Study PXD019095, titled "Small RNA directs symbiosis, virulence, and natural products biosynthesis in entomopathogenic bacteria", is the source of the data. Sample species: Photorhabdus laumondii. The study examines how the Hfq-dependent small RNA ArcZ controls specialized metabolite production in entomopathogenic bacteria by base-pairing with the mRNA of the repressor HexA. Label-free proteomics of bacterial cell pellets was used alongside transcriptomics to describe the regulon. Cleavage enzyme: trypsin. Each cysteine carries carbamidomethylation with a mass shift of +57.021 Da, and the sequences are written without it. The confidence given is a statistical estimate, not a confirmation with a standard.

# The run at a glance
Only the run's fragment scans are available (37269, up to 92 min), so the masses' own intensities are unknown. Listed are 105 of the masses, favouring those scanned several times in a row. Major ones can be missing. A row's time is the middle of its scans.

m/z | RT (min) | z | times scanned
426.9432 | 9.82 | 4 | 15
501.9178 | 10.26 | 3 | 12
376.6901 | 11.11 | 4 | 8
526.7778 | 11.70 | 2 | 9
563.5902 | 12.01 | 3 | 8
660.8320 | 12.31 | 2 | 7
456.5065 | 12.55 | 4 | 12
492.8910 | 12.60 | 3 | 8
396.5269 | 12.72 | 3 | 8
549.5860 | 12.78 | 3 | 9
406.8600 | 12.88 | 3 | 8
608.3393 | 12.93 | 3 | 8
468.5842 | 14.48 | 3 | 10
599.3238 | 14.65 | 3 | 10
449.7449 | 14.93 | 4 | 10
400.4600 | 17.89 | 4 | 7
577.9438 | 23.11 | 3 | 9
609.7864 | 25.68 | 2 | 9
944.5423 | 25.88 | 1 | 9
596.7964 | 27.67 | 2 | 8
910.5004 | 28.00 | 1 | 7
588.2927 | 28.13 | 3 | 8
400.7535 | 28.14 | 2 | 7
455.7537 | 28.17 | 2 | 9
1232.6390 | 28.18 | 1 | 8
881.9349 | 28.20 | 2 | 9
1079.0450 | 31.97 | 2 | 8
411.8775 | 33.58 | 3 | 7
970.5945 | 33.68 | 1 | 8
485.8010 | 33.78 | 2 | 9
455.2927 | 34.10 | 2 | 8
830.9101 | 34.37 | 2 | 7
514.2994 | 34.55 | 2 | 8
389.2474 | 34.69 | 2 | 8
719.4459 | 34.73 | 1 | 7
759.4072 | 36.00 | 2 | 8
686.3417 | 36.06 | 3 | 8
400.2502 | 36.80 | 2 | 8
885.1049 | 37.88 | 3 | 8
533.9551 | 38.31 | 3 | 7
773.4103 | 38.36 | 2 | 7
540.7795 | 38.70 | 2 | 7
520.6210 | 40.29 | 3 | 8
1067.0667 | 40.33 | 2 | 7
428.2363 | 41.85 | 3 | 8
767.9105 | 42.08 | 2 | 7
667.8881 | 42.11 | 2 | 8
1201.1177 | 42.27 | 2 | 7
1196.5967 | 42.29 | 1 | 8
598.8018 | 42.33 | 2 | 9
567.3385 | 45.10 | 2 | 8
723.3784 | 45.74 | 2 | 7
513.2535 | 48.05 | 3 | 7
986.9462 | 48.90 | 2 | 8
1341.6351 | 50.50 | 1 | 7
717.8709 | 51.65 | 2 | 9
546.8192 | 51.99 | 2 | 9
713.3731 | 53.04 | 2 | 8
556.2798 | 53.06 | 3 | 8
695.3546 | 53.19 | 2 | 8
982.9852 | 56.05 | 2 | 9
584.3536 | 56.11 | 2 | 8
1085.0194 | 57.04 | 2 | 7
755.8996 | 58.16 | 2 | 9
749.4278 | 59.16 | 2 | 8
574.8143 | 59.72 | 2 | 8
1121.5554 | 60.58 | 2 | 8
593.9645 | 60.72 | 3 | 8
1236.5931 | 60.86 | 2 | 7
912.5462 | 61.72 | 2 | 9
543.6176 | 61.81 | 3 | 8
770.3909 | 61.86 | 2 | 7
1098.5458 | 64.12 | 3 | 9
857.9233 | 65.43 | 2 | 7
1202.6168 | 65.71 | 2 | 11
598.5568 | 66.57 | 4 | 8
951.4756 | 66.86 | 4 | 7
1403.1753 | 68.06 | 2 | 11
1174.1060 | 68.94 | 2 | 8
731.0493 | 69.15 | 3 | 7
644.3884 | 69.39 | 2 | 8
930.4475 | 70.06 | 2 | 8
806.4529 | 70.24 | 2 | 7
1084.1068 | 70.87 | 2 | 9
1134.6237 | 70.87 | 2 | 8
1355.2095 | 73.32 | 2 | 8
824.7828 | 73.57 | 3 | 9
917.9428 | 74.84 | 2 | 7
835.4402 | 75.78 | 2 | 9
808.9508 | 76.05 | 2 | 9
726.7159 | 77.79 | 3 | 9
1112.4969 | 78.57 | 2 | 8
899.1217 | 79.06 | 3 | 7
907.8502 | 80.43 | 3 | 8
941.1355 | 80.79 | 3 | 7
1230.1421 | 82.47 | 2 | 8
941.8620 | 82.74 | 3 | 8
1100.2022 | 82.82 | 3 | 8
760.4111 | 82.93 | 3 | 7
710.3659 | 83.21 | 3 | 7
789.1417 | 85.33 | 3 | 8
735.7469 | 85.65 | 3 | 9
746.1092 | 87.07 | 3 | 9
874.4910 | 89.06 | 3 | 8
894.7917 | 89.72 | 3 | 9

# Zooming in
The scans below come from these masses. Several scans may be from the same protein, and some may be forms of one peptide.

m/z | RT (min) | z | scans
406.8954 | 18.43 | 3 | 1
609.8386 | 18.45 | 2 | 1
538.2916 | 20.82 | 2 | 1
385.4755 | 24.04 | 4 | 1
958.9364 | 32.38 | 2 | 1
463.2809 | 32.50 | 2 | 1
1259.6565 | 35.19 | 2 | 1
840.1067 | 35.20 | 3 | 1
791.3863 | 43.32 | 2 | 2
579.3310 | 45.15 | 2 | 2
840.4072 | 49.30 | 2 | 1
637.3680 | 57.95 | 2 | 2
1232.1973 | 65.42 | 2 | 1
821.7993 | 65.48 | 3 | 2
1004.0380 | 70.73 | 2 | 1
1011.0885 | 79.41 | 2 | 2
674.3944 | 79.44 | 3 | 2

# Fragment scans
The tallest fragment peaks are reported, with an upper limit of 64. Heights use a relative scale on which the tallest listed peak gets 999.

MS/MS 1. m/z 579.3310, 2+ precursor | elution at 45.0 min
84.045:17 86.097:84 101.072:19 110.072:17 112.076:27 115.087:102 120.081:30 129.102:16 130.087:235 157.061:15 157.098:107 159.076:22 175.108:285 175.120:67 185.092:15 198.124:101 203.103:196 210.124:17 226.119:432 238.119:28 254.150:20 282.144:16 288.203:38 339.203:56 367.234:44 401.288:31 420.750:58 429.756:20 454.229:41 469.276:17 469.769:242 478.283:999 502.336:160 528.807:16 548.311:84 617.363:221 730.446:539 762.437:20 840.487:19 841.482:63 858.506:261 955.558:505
Sequences that fit: {"TTPQLDTLLR": 0.99}
Fragment assignments: 175.120 = y(1) | 288.203 = y(2) | 401.288 = y(3) | 502.336 = y(4) | 617.363 = y(5) | 730.446 = y(6) | 858.506 = y(7) | 429.756 = y(7)++ | 955.558 = y(8) | 478.283 = y(8)++ | 528.807 = y(9)++ | 203.103 = b(2) | 840.487 = y(7)-H2O | 841.482 = y(7)-NH3 | 420.750 = y(7)-H2O++ | 469.276 = y(8)-H2O++ | 469.769 = y(8)-NH3++ | 185.092 = b(2)-H2O | 282.144 = b(3)-H2O | 175.108 = a(2) | 198.124 = int PQ-CO | 226.119 = int PQ | 339.203 = int PQL | 454.229 = int PQLD | 84.045 = Imm-Q-NH3 | 86.097 = Imm-L/I | 101.072 = Imm-Q

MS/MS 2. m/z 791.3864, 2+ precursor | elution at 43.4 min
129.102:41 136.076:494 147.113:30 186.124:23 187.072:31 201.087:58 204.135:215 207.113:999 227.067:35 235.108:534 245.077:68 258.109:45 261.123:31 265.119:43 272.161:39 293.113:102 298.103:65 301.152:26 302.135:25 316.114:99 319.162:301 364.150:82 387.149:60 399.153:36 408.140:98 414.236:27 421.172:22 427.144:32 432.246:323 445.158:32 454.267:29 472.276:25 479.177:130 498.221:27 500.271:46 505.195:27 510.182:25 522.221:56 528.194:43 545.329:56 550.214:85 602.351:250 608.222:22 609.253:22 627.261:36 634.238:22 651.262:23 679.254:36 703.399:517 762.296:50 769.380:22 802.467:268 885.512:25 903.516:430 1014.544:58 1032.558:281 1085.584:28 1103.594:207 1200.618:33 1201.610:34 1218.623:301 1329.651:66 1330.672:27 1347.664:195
Sequences that fit: no confident match

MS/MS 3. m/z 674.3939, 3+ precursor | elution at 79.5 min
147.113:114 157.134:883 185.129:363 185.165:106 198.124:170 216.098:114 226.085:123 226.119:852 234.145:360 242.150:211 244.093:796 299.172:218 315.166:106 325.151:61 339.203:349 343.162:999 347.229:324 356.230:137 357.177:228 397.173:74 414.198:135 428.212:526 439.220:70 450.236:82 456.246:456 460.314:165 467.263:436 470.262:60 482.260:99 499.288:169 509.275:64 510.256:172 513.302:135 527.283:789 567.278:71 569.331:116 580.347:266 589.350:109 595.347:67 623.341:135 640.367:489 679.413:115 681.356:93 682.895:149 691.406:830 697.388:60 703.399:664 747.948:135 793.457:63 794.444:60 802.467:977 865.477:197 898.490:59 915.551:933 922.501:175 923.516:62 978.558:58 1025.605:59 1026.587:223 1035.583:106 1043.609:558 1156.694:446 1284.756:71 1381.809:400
Sequences that fit: {"AINEVIPQLQLVNEILSK": 0.99}
Fragment assignments: 147.113 = y(1) | 234.145 = y(2) | 347.229 = y(3) | 460.314 = y(4) | 589.350 = y(5) | 703.399 = y(6) | 802.467 = y(7) | 915.551 = y(8) | 1043.609 = y(9) | 1156.694 = y(10) | 1284.756 = y(11) | 1381.809 = y(12) | 691.406 = y(12)++ | 747.948 = y(13)++ | 185.129 = b(2) | 299.172 = b(3) | 428.212 = b(4) | 527.283 = b(5) | 640.367 = b(6) | 865.477 = b(8) | 978.558 = b(9) | 1025.605 = y(9)-H2O | 1026.587 = y(9)-NH3 | 513.302 = y(9)-H2O++ | 682.895 = y(12)-NH3++ | 509.275 = b(5)-H2O | 510.256 = b(5)-NH3 | 623.341 = b(6)-NH3 | 157.134 = a(2) | 499.288 = a(5) | 198.124 = int PQ-CO | 216.098 = int NE-CO | 226.085 = int NE-H2O | 226.119 = int PQ | 242.150 = int QL | 244.093 = int NE | 325.151 = int NEV-H2O | 339.203 = int IPQ | 343.162 = int NEV | 357.177 = int INE | 456.246 = int INEV | 467.263 = int PQLQ | 470.262 = int NEIL | 580.347 = int PQLQL | 679.413 = int PQLQLV

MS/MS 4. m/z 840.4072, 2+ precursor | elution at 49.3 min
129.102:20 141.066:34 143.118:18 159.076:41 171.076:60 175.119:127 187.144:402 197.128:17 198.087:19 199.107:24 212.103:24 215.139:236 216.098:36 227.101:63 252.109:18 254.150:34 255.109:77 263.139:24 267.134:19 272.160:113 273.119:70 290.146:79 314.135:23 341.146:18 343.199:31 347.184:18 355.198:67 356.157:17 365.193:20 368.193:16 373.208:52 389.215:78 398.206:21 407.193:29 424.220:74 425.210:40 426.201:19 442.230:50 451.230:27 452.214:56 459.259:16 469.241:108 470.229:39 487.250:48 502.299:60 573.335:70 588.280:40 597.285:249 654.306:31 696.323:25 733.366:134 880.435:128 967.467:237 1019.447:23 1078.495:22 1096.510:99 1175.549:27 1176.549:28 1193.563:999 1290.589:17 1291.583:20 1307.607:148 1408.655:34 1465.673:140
Sequences that fit: {"TLGTNPESFCALVDR": 0.99}
Fragment assignments: 175.119 = y(1) | 290.146 = y(2) | 389.215 = y(3) | 502.299 = y(4) | 573.335 = y(5) | 733.366 = y(6) | 880.435 = y(7) | 967.467 = y(8) | 1096.510 = y(9) | 1193.563 = y(10) | 597.285 = y(10)++ | 1307.607 = y(11) | 654.306 = y(11)++ | 1408.655 = y(12) | 1465.673 = y(13) | 215.139 = b(2) | 272.160 = b(3) | 373.208 = b(4) | 487.250 = b(5) | 273.119 = y(2)-NH3 | 1078.495 = y(9)-H2O | 1175.549 = y(10)-H2O | 588.280 = y(10)-H2O++ | 1290.589 = y(11)-NH3 | 197.128 = b(2)-H2O | 254.150 = b(3)-H2O | 355.198 = b(4)-H2O | 469.241 = b(5)-H2O | 470.229 = b(5)-NH3 | 696.323 = b(7)-NH3 | 187.144 = a(2) | 459.259 = a(5) | 141.066 = int GT-H2O | 159.076 = int GT | 198.087 = int TN-H2O | 199.107 = int PE-CO | 212.103 = int NP | 216.098 = int TN | 227.101 = int PE | 314.135 = int PES | 341.146 = int NPE | 1176.549 = y(10)-H2O iso1 | 1291.583 = y(11)-NH3 iso1

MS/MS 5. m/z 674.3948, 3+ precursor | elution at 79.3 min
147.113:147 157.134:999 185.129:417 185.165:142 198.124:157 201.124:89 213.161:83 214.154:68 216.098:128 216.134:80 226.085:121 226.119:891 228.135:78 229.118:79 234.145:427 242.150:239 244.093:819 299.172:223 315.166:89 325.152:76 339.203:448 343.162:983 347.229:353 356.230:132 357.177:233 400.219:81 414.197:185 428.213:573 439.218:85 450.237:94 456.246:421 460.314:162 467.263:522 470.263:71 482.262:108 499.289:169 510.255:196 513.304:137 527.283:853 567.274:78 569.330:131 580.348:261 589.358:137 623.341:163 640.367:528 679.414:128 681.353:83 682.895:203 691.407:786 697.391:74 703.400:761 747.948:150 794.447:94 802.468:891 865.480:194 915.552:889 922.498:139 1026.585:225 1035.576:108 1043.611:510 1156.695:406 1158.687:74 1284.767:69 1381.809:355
The same precursor as scan 3 and at about the same time. Shared peaks include that scan's y(6), y(7), y(8), y(9), y(10), y(12), y(12)++ and y(13)++.
Sequences that fit: {"AINEVIPQLQLVNEILSK": 0.99}
Fragment assignments: 147.113 = y(1) | 234.145 = y(2) | 347.229 = y(3) | 460.314 = y(4) | 589.358 = y(5) | 703.400 = y(6) | 802.468 = y(7) | 915.552 = y(8) | 1043.611 = y(9) | 1156.695 = y(10) | 1381.809 = y(12) | 691.407 = y(12)++ | 747.948 = y(13)++ | 185.129 = b(2) | 299.172 = b(3) | 428.213 = b(4) | 527.283 = b(5) | 640.367 = b(6) | 865.480 = b(8) | 216.134 = y(2)-H2O | 1026.585 = y(9)-NH3 | 513.304 = y(9)-H2O++ | 682.895 = y(12)-NH3++ | 510.255 = b(5)-NH3 | 623.341 = b(6)-NH3 | 157.134 = a(2) | 400.219 = a(4) | 499.289 = a(5) | 185.165 = int VI-CO | 198.124 = int PQ-CO | 201.124 = int LS | 213.161 = int VI | 214.154 = int QL-CO | 216.098 = int NE-CO | 226.085 = int NE-H2O | 226.119 = int PQ | 228.135 = int IN | 229.118 = int EV | 242.150 = int QL | 244.093 = int NE | 325.152 = int NEV-H2O | 339.203 = int IPQ | 343.162 = int NEV | 357.177 = int INE | 456.246 = int INEV | 467.263 = int PQLQ | 470.263 = int NEIL | 580.348 = int PQLQL | 679.414 = int PQLQLV

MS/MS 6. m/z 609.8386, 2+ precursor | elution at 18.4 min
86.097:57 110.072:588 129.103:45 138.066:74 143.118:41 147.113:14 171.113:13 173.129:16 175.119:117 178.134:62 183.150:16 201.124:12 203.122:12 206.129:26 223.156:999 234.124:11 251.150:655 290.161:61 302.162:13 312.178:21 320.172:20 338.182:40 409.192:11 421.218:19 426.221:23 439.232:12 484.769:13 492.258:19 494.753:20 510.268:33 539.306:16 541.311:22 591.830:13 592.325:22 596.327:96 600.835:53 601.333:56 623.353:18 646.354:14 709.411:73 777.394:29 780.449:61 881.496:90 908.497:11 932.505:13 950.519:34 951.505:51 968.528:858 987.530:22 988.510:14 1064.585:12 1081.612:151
Sequences that fit: {"HISTALGLNHR": 0.99}
Fragment assignments: 175.119 = y(1) | 312.178 = y(2) | 426.221 = y(3) | 539.306 = y(4) | 596.327 = y(5) | 709.411 = y(6) | 780.449 = y(7) | 881.496 = y(8) | 968.528 = y(9) | 484.769 = y(9)++ | 1081.612 = y(10) | 541.311 = y(10)++ | 251.150 = b(2) | 338.182 = b(3) | 439.232 = b(4) | 510.268 = b(5) | 623.353 = b(6) | 409.192 = y(3)-NH3 | 950.519 = y(9)-H2O | 951.505 = y(9)-NH3 | 1064.585 = y(10)-NH3 | 320.172 = b(3)-H2O | 421.218 = b(4)-H2O | 492.258 = b(5)-H2O | 223.156 = a(2) | 600.835 = precursor-H2O++ | 143.118 = int LG-CO | 171.113 = int LG | 173.129 = int IS-CO | 201.124 = int IS | 86.097 = Imm-L/I | 110.072 = Imm-H | 601.333 = precursor-H2O++ iso1

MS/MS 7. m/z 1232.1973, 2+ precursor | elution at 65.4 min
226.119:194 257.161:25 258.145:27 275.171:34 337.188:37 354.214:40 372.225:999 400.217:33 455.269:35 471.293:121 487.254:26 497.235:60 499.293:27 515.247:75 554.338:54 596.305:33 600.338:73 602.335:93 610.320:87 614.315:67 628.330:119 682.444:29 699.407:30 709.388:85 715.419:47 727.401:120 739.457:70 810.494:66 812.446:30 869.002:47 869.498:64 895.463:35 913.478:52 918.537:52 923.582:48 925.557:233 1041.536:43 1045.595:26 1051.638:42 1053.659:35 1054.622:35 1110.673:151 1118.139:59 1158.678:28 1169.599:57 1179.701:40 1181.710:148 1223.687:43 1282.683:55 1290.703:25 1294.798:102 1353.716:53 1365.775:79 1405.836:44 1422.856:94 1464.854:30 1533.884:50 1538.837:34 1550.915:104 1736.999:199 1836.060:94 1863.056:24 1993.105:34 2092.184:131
Sequences that fit: {"LDAGTGIVWQQLAGKPIIMVPQK": 0.99}
Fragment assignments: 275.171 = y(2) | 372.225 = y(3) | 471.293 = y(4) | 602.335 = y(5) | 715.419 = y(6) | 925.557 = y(8) | 1053.659 = y(9) | 1110.673 = y(10) | 1181.710 = y(11) | 1294.798 = y(12) | 1422.856 = y(13) | 1550.915 = y(14) | 1736.999 = y(15) | 869.002 = y(15)++ | 1836.060 = y(16) | 918.537 = y(16)++ | 1118.139 = y(21)++ | 515.247 = b(6) | 628.330 = b(7) | 727.401 = b(8) | 913.478 = b(9) | 1041.536 = b(10) | 1169.599 = b(11) | 1282.683 = b(12) | 1353.716 = b(13) | 1538.837 = b(15) | 1993.105 = b(19) | 2092.184 = b(20) | 257.161 = y(2)-H2O | 258.145 = y(2)-NH3 | 354.214 = y(3)-H2O | 1405.836 = y(13)-NH3 | 1533.884 = y(14)-NH3 | 1045.595 = y(19)-NH3++ | 497.235 = b(6)-H2O | 610.320 = b(7)-H2O | 709.388 = b(8)-H2O | 895.463 = b(9)-H2O | 487.254 = a(6) | 600.338 = a(7) | 699.407 = a(8) | 1223.687 = precursor-NH3++ | 226.119 = int PQ | 455.269 = int PIIM | 554.338 = int PIIMV | 869.498 = y(15)++ iso1

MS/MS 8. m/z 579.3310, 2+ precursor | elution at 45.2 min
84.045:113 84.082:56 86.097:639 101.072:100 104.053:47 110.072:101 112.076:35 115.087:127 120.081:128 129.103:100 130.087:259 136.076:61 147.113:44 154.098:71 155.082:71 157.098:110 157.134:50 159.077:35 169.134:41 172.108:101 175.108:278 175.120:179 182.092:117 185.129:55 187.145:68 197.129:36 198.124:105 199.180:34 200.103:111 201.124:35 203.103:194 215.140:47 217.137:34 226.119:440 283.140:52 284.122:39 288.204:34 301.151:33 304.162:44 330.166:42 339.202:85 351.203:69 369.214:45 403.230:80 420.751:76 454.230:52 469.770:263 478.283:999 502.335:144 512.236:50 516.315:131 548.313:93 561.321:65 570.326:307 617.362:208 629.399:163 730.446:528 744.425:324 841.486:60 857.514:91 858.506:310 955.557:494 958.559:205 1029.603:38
The same precursor as scan 1 and at about the same time. Recurring here: scan 1's y(1), y(2), y(4), y(5), y(6), y(7), y(8) and y(8)++.
Sequences that fit: {"TTPQLDTLLR": 0.99}
Fragment assignments: 175.120 = y(1) | 288.204 = y(2) | 502.335 = y(4) | 617.362 = y(5) | 730.446 = y(6) | 858.506 = y(7) | 955.557 = y(8) | 478.283 = y(8)++ | 203.103 = b(2) | 841.486 = y(7)-NH3 | 420.751 = y(7)-H2O++ | 469.770 = y(8)-NH3++ | 175.108 = a(2) | 570.326 = precursor-H2O++ | 187.145 = int TL-CO | 197.129 = int TL-H2O | 198.124 = int PQ-CO | 215.140 = int TL | 226.119 = int PQ | 330.166 = int LDT | 339.202 = int PQL | 454.230 = int PQLD | 84.045 = Imm-Q-NH3 | 86.097 = Imm-L/I | 101.072 = Imm-Q

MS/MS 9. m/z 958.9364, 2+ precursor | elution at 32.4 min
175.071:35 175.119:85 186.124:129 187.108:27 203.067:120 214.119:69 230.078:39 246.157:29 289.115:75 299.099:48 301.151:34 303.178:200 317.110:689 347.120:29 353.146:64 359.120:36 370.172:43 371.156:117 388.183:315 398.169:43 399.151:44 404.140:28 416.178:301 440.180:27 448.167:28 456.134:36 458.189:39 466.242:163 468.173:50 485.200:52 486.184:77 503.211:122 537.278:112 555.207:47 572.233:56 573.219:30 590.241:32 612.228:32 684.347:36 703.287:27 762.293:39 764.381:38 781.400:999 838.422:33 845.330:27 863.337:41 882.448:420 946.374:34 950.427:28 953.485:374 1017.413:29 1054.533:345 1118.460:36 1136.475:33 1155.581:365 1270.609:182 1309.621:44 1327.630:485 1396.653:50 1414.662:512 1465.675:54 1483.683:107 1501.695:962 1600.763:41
Sequences that fit: {"SDNVSSGDTTATPFAYGAR": 0.99}
Fragment assignments: 175.119 = y(1) | 246.157 = y(2) | 303.178 = y(3) | 466.242 = y(4) | 537.278 = y(5) | 684.347 = y(6) | 781.400 = y(7) | 882.448 = y(8) | 953.485 = y(9) | 1054.533 = y(10) | 1155.581 = y(11) | 1270.609 = y(12) | 1327.630 = y(13) | 1414.662 = y(14) | 1501.695 = y(15) | 1600.763 = y(16) | 203.067 = b(2) | 317.110 = b(3) | 416.178 = b(4) | 503.211 = b(5) | 590.241 = b(6) | 762.293 = b(8) | 863.337 = b(9) | 1136.475 = b(12) | 764.381 = y(7)-NH3 | 1309.621 = y(13)-H2O | 1396.653 = y(14)-H2O | 1483.683 = y(15)-H2O | 299.099 = b(3)-H2O | 398.169 = b(4)-H2O | 399.151 = b(4)-NH3 | 485.200 = b(5)-H2O | 486.184 = b(5)-NH3 | 572.233 = b(6)-H2O | 573.219 = b(6)-NH3 | 845.330 = b(9)-H2O | 946.374 = b(10)-H2O | 1017.413 = b(11)-H2O | 1118.460 = b(12)-H2O | 175.071 = a(2) | 289.115 = a(3) | 388.183 = a(4) | 950.427 = precursor-NH3++ | 186.124 = int NV-CO | 187.108 = int VS | 214.119 = int NV | 230.078 = int DN | 301.151 = int NVS | 347.120 = int SSGD

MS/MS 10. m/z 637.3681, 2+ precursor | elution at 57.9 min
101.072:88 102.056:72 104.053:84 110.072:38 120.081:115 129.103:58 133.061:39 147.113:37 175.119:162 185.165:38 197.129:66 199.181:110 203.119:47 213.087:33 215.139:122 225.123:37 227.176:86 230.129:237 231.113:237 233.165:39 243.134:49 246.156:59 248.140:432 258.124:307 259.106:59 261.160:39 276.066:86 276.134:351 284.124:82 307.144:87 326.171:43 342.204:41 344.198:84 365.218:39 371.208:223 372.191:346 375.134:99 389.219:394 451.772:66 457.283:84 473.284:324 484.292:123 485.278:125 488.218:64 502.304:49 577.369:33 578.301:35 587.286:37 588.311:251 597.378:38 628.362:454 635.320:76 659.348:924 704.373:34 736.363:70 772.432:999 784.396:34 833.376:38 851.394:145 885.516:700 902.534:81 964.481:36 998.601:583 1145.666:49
Sequences that fit: {"QFLLLADNIAR": 0.99}
Fragment assignments: 175.119 = y(1) | 246.156 = y(2) | 473.284 = y(4) | 588.311 = y(5) | 659.348 = y(6) | 772.432 = y(7) | 885.516 = y(8) | 998.601 = y(9) | 1145.666 = y(10) | 276.134 = b(2) | 389.219 = b(3) | 502.304 = b(4) | 258.124 = b(2)-H2O | 259.106 = b(2)-NH3 | 371.208 = b(3)-H2O | 372.191 = b(3)-NH3 | 484.292 = b(4)-H2O | 485.278 = b(4)-NH3 | 597.378 = b(5)-H2O | 101.072 = a(1) | 248.140 = a(2) | 628.362 = precursor-H2O++ | 199.181 = int LL-CO | 227.176 = int LL | 233.165 = int FL-CO | 261.160 = int FL | 120.081 = Imm-F
Probably mixed in: DCVLVDDMIDTGGTLCK, charge 3, m/z 637.96; its peaks: 147.113 = y(1) | 276.066 = b(2) | 307.144 = y(2) | 375.134 = b(3) | 488.218 = b(4) | 578.301 = y(5) | 587.286 = b(5) | 635.320 = y(6) | 736.363 = y(7) | 851.394 = y(8) | 964.481 = y(9)

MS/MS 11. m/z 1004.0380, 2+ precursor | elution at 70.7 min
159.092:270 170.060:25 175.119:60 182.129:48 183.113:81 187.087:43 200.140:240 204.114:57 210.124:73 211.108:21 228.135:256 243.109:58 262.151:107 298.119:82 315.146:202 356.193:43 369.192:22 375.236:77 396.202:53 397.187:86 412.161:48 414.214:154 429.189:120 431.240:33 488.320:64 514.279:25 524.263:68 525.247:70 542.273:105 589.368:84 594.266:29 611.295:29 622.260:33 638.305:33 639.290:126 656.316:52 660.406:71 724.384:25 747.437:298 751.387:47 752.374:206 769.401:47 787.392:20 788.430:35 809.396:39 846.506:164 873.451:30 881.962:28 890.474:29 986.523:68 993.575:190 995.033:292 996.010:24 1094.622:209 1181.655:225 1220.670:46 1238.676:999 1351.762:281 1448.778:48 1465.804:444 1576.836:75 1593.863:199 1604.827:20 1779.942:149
Sequences that fit: {"QVWQNLGSTFVSATLLSR": 0.99}
Fragment assignments: 175.119 = y(1) | 262.151 = y(2) | 375.236 = y(3) | 488.320 = y(4) | 589.368 = y(5) | 660.406 = y(6) | 747.437 = y(7) | 846.506 = y(8) | 993.575 = y(9) | 1094.622 = y(10) | 1181.655 = y(11) | 1238.676 = y(12) | 1351.762 = y(13) | 1465.804 = y(14) | 1593.863 = y(15) | 1779.942 = y(16) | 890.474 = y(16)++ | 228.135 = b(2) | 414.214 = b(3) | 542.273 = b(4) | 656.316 = b(5) | 769.401 = b(6) | 1220.670 = y(12)-H2O | 1448.778 = y(14)-NH3 | 1576.836 = y(15)-NH3 | 788.430 = y(15)-H2O++ | 881.962 = y(16)-NH3++ | 210.124 = b(2)-H2O | 211.108 = b(2)-NH3 | 396.202 = b(3)-H2O | 397.187 = b(3)-NH3 | 524.263 = b(4)-H2O | 525.247 = b(4)-NH3 | 638.305 = b(5)-H2O | 639.290 = b(5)-NH3 | 751.387 = b(6)-H2O | 752.374 = b(6)-NH3 | 809.396 = b(7)-NH3 | 200.140 = a(2) | 514.279 = a(4) | 995.033 = precursor-H2O++ | 243.109 = int QN | 315.146 = int WQ | 356.193 = int QNL | 429.189 = int WQN | 159.092 = Imm-W

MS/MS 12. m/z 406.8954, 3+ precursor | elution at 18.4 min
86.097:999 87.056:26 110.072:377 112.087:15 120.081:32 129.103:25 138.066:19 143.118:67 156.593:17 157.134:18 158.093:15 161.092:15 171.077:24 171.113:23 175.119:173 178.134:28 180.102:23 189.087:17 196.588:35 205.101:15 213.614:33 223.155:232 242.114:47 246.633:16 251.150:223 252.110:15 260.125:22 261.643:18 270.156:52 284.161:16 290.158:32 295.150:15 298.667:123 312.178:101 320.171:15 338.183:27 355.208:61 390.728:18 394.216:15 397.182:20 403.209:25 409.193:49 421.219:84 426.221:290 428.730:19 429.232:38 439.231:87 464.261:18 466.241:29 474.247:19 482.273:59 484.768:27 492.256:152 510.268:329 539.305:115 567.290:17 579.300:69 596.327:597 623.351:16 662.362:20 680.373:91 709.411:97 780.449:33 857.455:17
The same neutral mass as scan 6, at another charge and at about the same time. The peaks in common include that scan's y(1), y(2), y(3), y(4), y(5), y(6), y(7) and y(9)++.
Sequences that fit: {"HISTALGLNHR": 0.99}
Fragment assignments: 175.119 = y(1) | 312.178 = y(2) | 156.593 = y(2)++ | 426.221 = y(3) | 213.614 = y(3)++ | 539.305 = y(4) | 270.156 = y(4)++ | 596.327 = y(5) | 298.667 = y(5)++ | 709.411 = y(6) | 355.208 = y(6)++ | 780.449 = y(7) | 390.728 = y(7)++ | 484.768 = y(9)++ | 251.150 = b(2) | 338.183 = b(3) | 439.231 = b(4) | 510.268 = b(5) | 623.351 = b(6) | 680.373 = b(7) | 158.093 = y(1)-NH3 | 295.150 = y(2)-NH3 | 409.193 = y(3)-NH3 | 205.101 = y(3)-NH3++ | 261.643 = y(4)-NH3++ | 579.300 = y(5)-NH3 | 320.171 = b(3)-H2O | 421.219 = b(4)-H2O | 492.256 = b(5)-H2O | 246.633 = b(5)-H2O++ | 662.362 = b(7)-H2O | 223.155 = a(2) | 482.273 = a(5) | 143.118 = int LG-CO | 161.092 = int ST-CO | 171.077 = int ST-H2O | 171.113 = int LG | 189.087 = int ST | 242.114 = int STA-H2O | 252.110 = int NH | 260.125 = int STA | 86.097 = Imm-L/I | 87.056 = Imm-N | 110.072 = Imm-H | 112.087 = Imm-R-NH3

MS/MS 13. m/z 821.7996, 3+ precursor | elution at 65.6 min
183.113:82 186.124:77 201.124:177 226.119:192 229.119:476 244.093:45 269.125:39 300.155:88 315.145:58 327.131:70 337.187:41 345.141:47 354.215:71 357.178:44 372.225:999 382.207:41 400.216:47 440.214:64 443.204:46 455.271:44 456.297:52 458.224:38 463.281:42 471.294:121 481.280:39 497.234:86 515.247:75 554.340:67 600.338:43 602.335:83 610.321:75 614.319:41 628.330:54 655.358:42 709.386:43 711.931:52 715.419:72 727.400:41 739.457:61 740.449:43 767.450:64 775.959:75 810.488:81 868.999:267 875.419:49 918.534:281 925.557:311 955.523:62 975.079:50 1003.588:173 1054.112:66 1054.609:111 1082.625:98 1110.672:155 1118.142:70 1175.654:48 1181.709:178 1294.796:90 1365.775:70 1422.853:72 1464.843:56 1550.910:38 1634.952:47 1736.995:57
The same neutral mass as scan 7, in a different charge state and at about the same time. Recurring here: that scan's y(11), y(12), y(13), y(14), y(15), y(15)++, y(16)++ and y(21)++.
Sequences that fit: {"LDAGTGIVWQQLAGKPIIMVPQK": 0.99}
Fragment assignments: 372.225 = y(3) | 471.294 = y(4) | 602.335 = y(5) | 715.419 = y(6) | 925.557 = y(8) | 463.281 = y(8)++ | 1110.672 = y(10) | 1181.709 = y(11) | 1294.796 = y(12) | 1422.853 = y(13) | 711.931 = y(13)++ | 1550.910 = y(14) | 775.959 = y(14)++ | 1736.995 = y(15) | 868.999 = y(15)++ | 918.534 = y(16)++ | 975.079 = y(17)++ | 1003.588 = y(18)++ | 1054.112 = y(19)++ | 1082.625 = y(20)++ | 1118.142 = y(21)++ | 1175.654 = y(22)++ | 229.119 = b(2) | 300.155 = b(3) | 357.178 = b(4) | 458.224 = b(5) | 515.247 = b(6) | 628.330 = b(7) | 727.400 = b(8) | 354.215 = y(3)-H2O | 767.450 = y(14)-NH3++ | 440.214 = b(5)-H2O | 497.234 = b(6)-H2O | 610.321 = b(7)-H2O | 709.386 = b(8)-H2O | 201.124 = a(2) | 600.338 = a(7) | 186.124 = int GK | 226.119 = int PQ | 244.093 = int DAG | 315.145 = int WQ | 345.141 = int DAGT | 443.204 = int WQQ | 455.271 = int PIIM | 554.340 = int PIIMV | 1054.609 = y(19)++ iso1

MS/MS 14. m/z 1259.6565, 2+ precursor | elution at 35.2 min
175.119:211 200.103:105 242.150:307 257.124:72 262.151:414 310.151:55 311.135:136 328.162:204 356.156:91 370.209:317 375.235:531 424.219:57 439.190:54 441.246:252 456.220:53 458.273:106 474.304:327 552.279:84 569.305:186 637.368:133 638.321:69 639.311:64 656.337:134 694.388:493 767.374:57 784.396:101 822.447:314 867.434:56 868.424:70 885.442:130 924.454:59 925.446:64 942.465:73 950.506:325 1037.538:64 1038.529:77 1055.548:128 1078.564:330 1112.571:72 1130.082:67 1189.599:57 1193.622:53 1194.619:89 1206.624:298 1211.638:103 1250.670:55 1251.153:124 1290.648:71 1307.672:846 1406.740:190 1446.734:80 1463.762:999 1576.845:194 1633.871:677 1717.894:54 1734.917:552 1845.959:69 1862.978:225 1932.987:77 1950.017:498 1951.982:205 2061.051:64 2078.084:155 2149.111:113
Sequences that fit: {"LQQAQSQTGLGVTQQQQGYVLSR": 0.99}
Fragment assignments: 175.119 = y(1) | 262.151 = y(2) | 375.235 = y(3) | 474.304 = y(4) | 637.368 = y(5) | 694.388 = y(6) | 822.447 = y(7) | 950.506 = y(8) | 1078.564 = y(9) | 1206.624 = y(10) | 1307.672 = y(11) | 1406.740 = y(12) | 1463.762 = y(13) | 1576.845 = y(14) | 1633.871 = y(15) | 1734.917 = y(16) | 1862.978 = y(17) | 1950.017 = y(18) | 2149.111 = y(20) | 242.150 = b(2) | 370.209 = b(3) | 441.246 = b(4) | 569.305 = b(5) | 656.337 = b(6) | 784.396 = b(7) | 885.442 = b(8) | 942.465 = b(9) | 1055.548 = b(10) | 1112.571 = b(11) | 1211.638 = b(12) | 1189.599 = y(10)-NH3 | 1290.648 = y(11)-NH3 | 1446.734 = y(13)-NH3 | 1717.894 = y(16)-NH3 | 1845.959 = y(17)-NH3 | 1932.987 = y(18)-NH3 | 2061.051 = y(19)-NH3 | 1130.082 = y(21)-H2O++ | 424.219 = b(4)-NH3 | 552.279 = b(5)-NH3 | 638.321 = b(6)-H2O | 639.311 = b(6)-NH3 | 767.374 = b(7)-NH3 | 867.434 = b(8)-H2O | 868.424 = b(8)-NH3 | 924.454 = b(9)-H2O | 925.446 = b(9)-NH3 | 1037.538 = b(10)-H2O | 1038.529 = b(10)-NH3 | 1193.622 = b(12)-H2O | 1194.619 = b(12)-NH3 | 1251.153 = precursor-NH3++ | 200.103 = int QA | 257.124 = int QQ | 328.162 = int QQA | 456.220 = int QQAQ

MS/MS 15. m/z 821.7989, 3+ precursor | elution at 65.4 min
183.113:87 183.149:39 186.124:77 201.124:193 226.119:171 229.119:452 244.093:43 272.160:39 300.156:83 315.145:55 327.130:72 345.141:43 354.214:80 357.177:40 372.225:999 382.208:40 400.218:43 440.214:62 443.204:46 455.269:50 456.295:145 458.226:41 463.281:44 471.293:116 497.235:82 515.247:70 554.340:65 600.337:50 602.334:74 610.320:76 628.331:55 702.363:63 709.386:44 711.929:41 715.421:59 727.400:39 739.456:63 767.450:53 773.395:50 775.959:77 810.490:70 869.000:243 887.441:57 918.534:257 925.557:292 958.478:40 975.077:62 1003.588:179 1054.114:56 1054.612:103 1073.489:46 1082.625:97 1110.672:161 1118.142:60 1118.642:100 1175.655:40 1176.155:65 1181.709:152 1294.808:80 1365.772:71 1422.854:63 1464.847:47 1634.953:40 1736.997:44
Same precursor as scan 13 and at about the same time. Recurring here: that scan's y(15)++, y(16)++, y(17)++, y(18)++, y(19)++, y(20)++, y(21)++ and y(22)++.
Sequences that fit: {"LDAGTGIVWQQLAGKPIIMVPQK": 0.99}
Fragment assignments: 372.225 = y(3) | 471.293 = y(4) | 602.334 = y(5) | 715.421 = y(6) | 925.557 = y(8) | 463.281 = y(8)++ | 1110.672 = y(10) | 1181.709 = y(11) | 1422.854 = y(13) | 711.929 = y(13)++ | 775.959 = y(14)++ | 1736.997 = y(15) | 869.000 = y(15)++ | 918.534 = y(16)++ | 975.077 = y(17)++ | 1003.588 = y(18)++ | 1054.114 = y(19)++ | 1082.625 = y(20)++ | 1118.142 = y(21)++ | 1175.655 = y(22)++ | 229.119 = b(2) | 300.156 = b(3) | 357.177 = b(4) | 458.226 = b(5) | 515.247 = b(6) | 628.331 = b(7) | 727.400 = b(8) | 354.214 = y(3)-H2O | 767.450 = y(14)-NH3++ | 440.214 = b(5)-H2O | 497.235 = b(6)-H2O | 610.320 = b(7)-H2O | 709.386 = b(8)-H2O | 201.124 = a(2) | 272.160 = a(3) | 600.337 = a(7) | 186.124 = int GK | 226.119 = int PQ | 244.093 = int DAG | 315.145 = int WQ | 345.141 = int DAGT | 443.204 = int WQQ | 455.269 = int PIIM | 554.340 = int PIIMV | 1054.612 = y(19)++ iso1 | 1118.642 = y(21)++ iso1 | 1176.155 = y(22)++ iso1

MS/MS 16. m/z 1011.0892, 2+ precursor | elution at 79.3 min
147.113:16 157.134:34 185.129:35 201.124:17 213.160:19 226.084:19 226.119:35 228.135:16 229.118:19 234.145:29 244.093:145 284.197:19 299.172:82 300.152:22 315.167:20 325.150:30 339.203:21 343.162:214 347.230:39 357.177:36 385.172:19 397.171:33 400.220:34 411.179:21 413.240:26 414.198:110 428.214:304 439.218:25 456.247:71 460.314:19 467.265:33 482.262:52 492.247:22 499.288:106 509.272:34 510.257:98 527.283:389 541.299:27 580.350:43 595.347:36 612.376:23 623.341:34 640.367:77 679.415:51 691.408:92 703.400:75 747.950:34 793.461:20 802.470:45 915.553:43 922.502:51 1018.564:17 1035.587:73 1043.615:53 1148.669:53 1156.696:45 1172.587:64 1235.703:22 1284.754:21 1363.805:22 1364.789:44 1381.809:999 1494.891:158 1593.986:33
The same neutral mass as scan 5, in a different charge state and at about the same time. The peaks in common include that scan's y(6), y(7), y(8), y(9), y(10), y(12), y(12)++ and y(13)++.
Sequences that fit: {"AINEVIPQLQLVNEILSK": 0.99}
Fragment assignments: 147.113 = y(1) | 234.145 = y(2) | 347.230 = y(3) | 460.314 = y(4) | 703.400 = y(6) | 802.470 = y(7) | 915.553 = y(8) | 1043.615 = y(9) | 1156.696 = y(10) | 1284.754 = y(11) | 1381.809 = y(12) | 691.408 = y(12)++ | 1494.891 = y(13) | 747.950 = y(13)++ | 185.129 = b(2) | 299.172 = b(3) | 428.214 = b(4) | 527.283 = b(5) | 640.367 = b(6) | 1363.805 = y(12)-H2O | 1364.789 = y(12)-NH3 | 509.272 = b(5)-H2O | 510.257 = b(5)-NH3 | 623.341 = b(6)-NH3 | 157.134 = a(2) | 400.220 = a(4) | 499.288 = a(5) | 612.376 = a(6) | 201.124 = int LS | 213.160 = int VI | 226.084 = int NE-H2O | 226.119 = int PQ | 228.135 = int IN | 229.118 = int EV | 244.093 = int NE | 325.150 = int NEV-H2O | 339.203 = int IPQ | 343.162 = int NEV | 357.177 = int INE | 456.247 = int INEV | 467.265 = int PQLQ | 580.350 = int PQLQL | 679.415 = int PQLQLV

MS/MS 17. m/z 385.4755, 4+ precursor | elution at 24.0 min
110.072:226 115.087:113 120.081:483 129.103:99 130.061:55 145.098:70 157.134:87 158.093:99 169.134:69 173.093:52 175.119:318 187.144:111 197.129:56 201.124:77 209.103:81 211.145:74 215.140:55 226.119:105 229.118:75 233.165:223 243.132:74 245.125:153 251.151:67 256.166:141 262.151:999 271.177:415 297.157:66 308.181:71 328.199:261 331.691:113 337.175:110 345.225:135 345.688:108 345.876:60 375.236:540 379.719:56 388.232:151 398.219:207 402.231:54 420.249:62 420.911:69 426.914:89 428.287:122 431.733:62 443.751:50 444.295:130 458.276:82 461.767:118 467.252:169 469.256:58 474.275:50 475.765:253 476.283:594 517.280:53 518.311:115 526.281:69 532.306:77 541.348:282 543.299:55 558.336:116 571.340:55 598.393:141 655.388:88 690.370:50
Sequences that fit: {"FIHAGKPQAITLSR": 0.99}
Fragment assignments: 175.119 = y(1) | 262.151 = y(2) | 375.236 = y(3) | 476.283 = y(4) | 571.340 = y(11)++ | 426.914 = y(12)+++ | 398.219 = b(3) | 469.256 = b(4) | 526.281 = b(5) | 475.765 = b(9)++ | 532.306 = b(10)++ | 158.093 = y(1)-NH3 | 245.125 = y(2)-NH3 | 458.276 = y(4)-H2O | 431.733 = b(8)-NH3++ | 467.252 = b(9)-NH3++ | 233.165 = a(2) | 187.144 = int IT-CO | 197.129 = int IT-H2O | 201.124 = int LS | 209.103 = int HA | 215.140 = int IT | 226.119 = int PQ | 251.151 = int IH | 297.157 = int PQA | 110.072 = Imm-H | 120.081 = Imm-F

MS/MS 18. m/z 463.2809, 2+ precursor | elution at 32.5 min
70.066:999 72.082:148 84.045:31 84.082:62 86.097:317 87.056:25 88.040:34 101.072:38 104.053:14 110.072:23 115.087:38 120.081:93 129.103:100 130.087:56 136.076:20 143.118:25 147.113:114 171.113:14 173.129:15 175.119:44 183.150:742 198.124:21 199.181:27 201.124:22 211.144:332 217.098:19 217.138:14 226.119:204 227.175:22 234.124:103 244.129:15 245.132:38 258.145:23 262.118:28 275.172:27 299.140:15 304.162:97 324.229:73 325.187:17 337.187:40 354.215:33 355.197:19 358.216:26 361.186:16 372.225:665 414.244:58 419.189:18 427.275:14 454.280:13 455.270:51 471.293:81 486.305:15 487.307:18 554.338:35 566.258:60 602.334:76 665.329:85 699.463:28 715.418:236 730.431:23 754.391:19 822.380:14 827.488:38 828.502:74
Compared with scan 15, the neutral mass is about 1537.83 Da lighter. Shared peaks include scan 15's y(3), y(4), y(5) and y(6).
Sequences that fit: {"PIIMVPQK": 0.99}
Fragment assignments: 147.113 = y(1) | 275.172 = y(2) | 372.225 = y(3) | 471.293 = y(4) | 602.334 = y(5) | 715.418 = y(6) | 358.216 = y(6)++ | 828.502 = y(7) | 211.144 = b(2) | 324.229 = b(3) | 455.270 = b(4) | 554.338 = b(5) | 129.103 = y(1)-H2O | 130.087 = y(1)-NH3 | 258.145 = y(2)-NH3 | 354.215 = y(3)-H2O | 355.197 = y(3)-NH3 | 183.150 = a(2) | 427.275 = a(4) | 454.280 = precursor-H2O++ | 198.124 = int PQ-CO | 199.181 = int II-CO | 217.138 = int IM-CO | 226.119 = int PQ | 227.175 = int II | 245.132 = int IM | 325.187 = int VPQ | 70.066 = Imm-P | 72.082 = Imm-V | 84.045 = Imm-Q-NH3 | 84.082 = Imm-K-NH3 | 86.097 = Imm-L/I | 101.072 = Imm-Q | 104.053 = Imm-M

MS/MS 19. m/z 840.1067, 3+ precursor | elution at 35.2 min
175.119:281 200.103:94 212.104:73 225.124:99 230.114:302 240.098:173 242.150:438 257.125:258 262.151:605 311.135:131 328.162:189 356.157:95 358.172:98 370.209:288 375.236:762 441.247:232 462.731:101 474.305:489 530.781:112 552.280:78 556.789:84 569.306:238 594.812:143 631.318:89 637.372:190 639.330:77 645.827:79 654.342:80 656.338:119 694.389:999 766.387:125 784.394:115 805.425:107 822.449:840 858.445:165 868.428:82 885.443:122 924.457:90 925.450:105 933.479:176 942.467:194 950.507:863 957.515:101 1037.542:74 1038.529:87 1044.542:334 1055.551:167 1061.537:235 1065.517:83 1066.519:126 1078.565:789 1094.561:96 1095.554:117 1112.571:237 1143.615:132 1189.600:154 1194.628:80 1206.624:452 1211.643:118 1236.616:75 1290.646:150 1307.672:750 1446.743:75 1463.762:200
The same neutral mass as scan 14, in a different charge state and at about the same time. The peaks in common include that scan's y(5), y(6), y(7), y(8), y(9), y(10), y(11) and y(13).
Sequences that fit: {"LQQAQSQTGLGVTQQQQGYVLSR": 0.99}
Fragment assignments: 175.119 = y(1) | 262.151 = y(2) | 375.236 = y(3) | 474.305 = y(4) | 637.372 = y(5) | 694.389 = y(6) | 822.449 = y(7) | 950.507 = y(8) | 1078.565 = y(9) | 1206.624 = y(10) | 1307.672 = y(11) | 654.342 = y(11)++ | 1463.762 = y(13) | 242.150 = b(2) | 370.209 = b(3) | 441.247 = b(4) | 569.306 = b(5) | 656.338 = b(6) | 784.394 = b(7) | 885.443 = b(8) | 942.467 = b(9) | 1055.551 = b(10) | 1112.571 = b(11) | 1211.643 = b(12) | 805.425 = y(7)-NH3 | 933.479 = y(8)-NH3 | 1061.537 = y(9)-NH3 | 530.781 = y(9)-H2O++ | 1189.600 = y(10)-NH3 | 594.812 = y(10)-H2O++ | 1290.646 = y(11)-NH3 | 645.827 = y(11)-NH3++ | 1446.743 = y(13)-NH3 | 225.124 = b(2)-NH3 | 552.280 = b(5)-NH3 | 766.387 = b(7)-H2O | 924.457 = b(9)-H2O | 1037.542 = b(10)-H2O | 1038.529 = b(10)-NH3 | 1094.561 = b(11)-H2O | 1095.554 = b(11)-NH3 | 200.103 = int QA | 212.104 = int QT-H2O | 230.114 = int QT | 257.125 = int QQ | 328.162 = int QQA | 358.172 = int TQQ | 925.450 = b(9)-H2O iso1

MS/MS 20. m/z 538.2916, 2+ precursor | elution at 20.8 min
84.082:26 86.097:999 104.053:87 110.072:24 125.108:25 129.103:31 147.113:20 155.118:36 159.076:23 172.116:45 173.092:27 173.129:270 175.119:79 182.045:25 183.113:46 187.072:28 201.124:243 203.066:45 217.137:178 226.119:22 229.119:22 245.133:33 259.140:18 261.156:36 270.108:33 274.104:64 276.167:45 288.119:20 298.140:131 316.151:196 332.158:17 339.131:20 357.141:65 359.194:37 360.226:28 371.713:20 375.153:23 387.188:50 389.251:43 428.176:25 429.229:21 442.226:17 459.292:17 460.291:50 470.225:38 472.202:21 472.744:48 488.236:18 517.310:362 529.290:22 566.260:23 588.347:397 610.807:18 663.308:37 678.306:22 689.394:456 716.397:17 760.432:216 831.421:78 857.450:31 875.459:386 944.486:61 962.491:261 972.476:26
Sequences that fit: {"LSDATAGALTR": 0.99}
Fragment assignments: 175.119 = y(1) | 276.167 = y(2) | 389.251 = y(3) | 460.291 = y(4) | 517.310 = y(5) | 588.347 = y(6) | 689.394 = y(7) | 760.432 = y(8) | 875.459 = y(9) | 962.491 = y(10) | 201.124 = b(2) | 316.151 = b(3) | 387.188 = b(4) | 488.236 = b(5) | 259.140 = y(2)-NH3 | 371.713 = y(8)-H2O++ | 857.450 = y(9)-H2O | 429.229 = y(9)-H2O++ | 944.486 = y(10)-H2O | 472.744 = y(10)-H2O++ | 183.113 = b(2)-H2O | 298.140 = b(3)-H2O | 470.225 = b(5)-H2O | 173.129 = a(2) | 359.194 = a(4) | 529.290 = precursor-H2O++ | 159.076 = int DA-CO | 173.092 = int AT | 187.072 = int DA | 203.066 = int SD | 270.108 = int DAT-H2O | 274.104 = int SDA | 288.119 = int DAT | 375.153 = int SDAT | 86.097 = Imm-L/I

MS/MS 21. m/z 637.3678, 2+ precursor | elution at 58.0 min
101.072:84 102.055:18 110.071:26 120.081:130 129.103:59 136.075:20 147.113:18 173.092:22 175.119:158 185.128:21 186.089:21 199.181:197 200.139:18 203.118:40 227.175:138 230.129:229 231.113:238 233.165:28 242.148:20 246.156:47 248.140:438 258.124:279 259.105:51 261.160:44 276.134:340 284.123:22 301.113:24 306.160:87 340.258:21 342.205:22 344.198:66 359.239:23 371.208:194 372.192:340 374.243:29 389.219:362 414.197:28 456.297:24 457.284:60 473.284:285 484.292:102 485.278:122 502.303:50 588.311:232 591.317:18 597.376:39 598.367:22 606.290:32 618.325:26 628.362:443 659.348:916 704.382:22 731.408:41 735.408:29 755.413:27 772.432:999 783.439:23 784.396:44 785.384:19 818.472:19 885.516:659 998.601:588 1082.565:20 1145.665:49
The same precursor as scan 10 and at about the same time. Shared peaks include scan 10's y(2), y(4), y(5), y(6), y(7), y(8), y(9) and y(10).
Sequences that fit: {"QFLLLADNIAR": 0.99}
Fragment assignments: 175.119 = y(1) | 246.156 = y(2) | 359.239 = y(3) | 473.284 = y(4) | 588.311 = y(5) | 659.348 = y(6) | 772.432 = y(7) | 885.516 = y(8) | 998.601 = y(9) | 1145.665 = y(10) | 276.134 = b(2) | 389.219 = b(3) | 502.303 = b(4) | 258.124 = b(2)-H2O | 259.105 = b(2)-NH3 | 371.208 = b(3)-H2O | 372.192 = b(3)-NH3 | 484.292 = b(4)-H2O | 485.278 = b(4)-NH3 | 597.376 = b(5)-H2O | 598.367 = b(5)-NH3 | 783.439 = b(7)-H2O | 101.072 = a(1) | 248.140 = a(2) | 628.362 = precursor-H2O++ | 185.128 = int LA | 199.181 = int LL-CO | 227.175 = int LL | 233.165 = int FL-CO | 261.160 = int FL | 301.113 = int ADN | 340.258 = int LLL | 374.243 = int FLL | 414.197 = int LADN | 120.081 = Imm-F
Probably mixed in: RAELEANLANVLATAEAR, charge 3, m/z 638.01; its peaks: 618.325 = y(6) | 731.408 = y(7) | 784.396 = b(7) | 1082.565 = b(10)

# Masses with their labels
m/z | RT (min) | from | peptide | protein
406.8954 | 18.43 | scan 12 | HISTALGLNHR | Virulence plasmid A protein (A0A6L9JSS2)
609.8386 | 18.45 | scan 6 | HISTALGLNHR | Virulence plasmid A protein (A0A6L9JSS2)
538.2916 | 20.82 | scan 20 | LSDATAGALTR | Virulence plasmid A protein (A0A6L9JSS2)
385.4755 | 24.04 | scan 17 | FIHAGKPQAITLSR | Virulence plasmid A protein (A0A6L9JSS2)
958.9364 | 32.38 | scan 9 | SDNVSSGDTTATPFAYGAR | Virulence plasmid A protein (A0A6L9JSS2)
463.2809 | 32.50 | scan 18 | PIIMVPQK | Virulence plasmid A protein (A0A6L9JSS2)
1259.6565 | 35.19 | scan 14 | LQQAQSQTGLGVTQQQQGYVLSR | Virulence plasmid A protein (A0A6L9JSS2)
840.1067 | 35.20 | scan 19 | LQQAQSQTGLGVTQQQQGYVLSR | Virulence plasmid A protein (A0A6L9JSS2)
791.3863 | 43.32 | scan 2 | unlabelled | -
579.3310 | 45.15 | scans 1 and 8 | TTPQLDTLLR | Virulence plasmid A protein (A0A6L9JSS2)
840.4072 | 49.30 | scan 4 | TLGTNPESFCALVDR | Virulence plasmid A protein (A0A6L9JSS2)
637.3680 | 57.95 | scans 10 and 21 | QFLLLADNIAR | Virulence plasmid A protein (A0A6L9JSS2)
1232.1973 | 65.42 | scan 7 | LDAGTGIVWQQLAGKPIIMVPQK | Virulence plasmid A protein (A0A6L9JSS2)
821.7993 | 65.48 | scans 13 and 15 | LDAGTGIVWQQLAGKPIIMVPQK | Virulence plasmid A protein (A0A6L9JSS2)
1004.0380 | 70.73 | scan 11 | QVWQNLGSTFVSATLLSR | Virulence plasmid A protein (A0A6L9JSS2)
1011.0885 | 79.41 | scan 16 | AINEVIPQLQLVNEILSK | Virulence plasmid A protein (A0A6L9JSS2)
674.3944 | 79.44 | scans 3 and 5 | AINEVIPQLQLVNEILSK | Virulence plasmid A protein (A0A6L9JSS2)

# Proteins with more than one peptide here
- Scans 1, 3, 4, 5, 6, 7, 8, 9, 10, 11, 12, 13, 14, 15, 16, 17, 18, 19, 20 and 21: 12 peptides of Virulence plasmid A protein (GPY51_13260, A0A6L9JSS2). These scans cover residues 163-180, 250-260, 332-364, 502-523, 552-589, 645-662 and 909-941 of its 966 residues.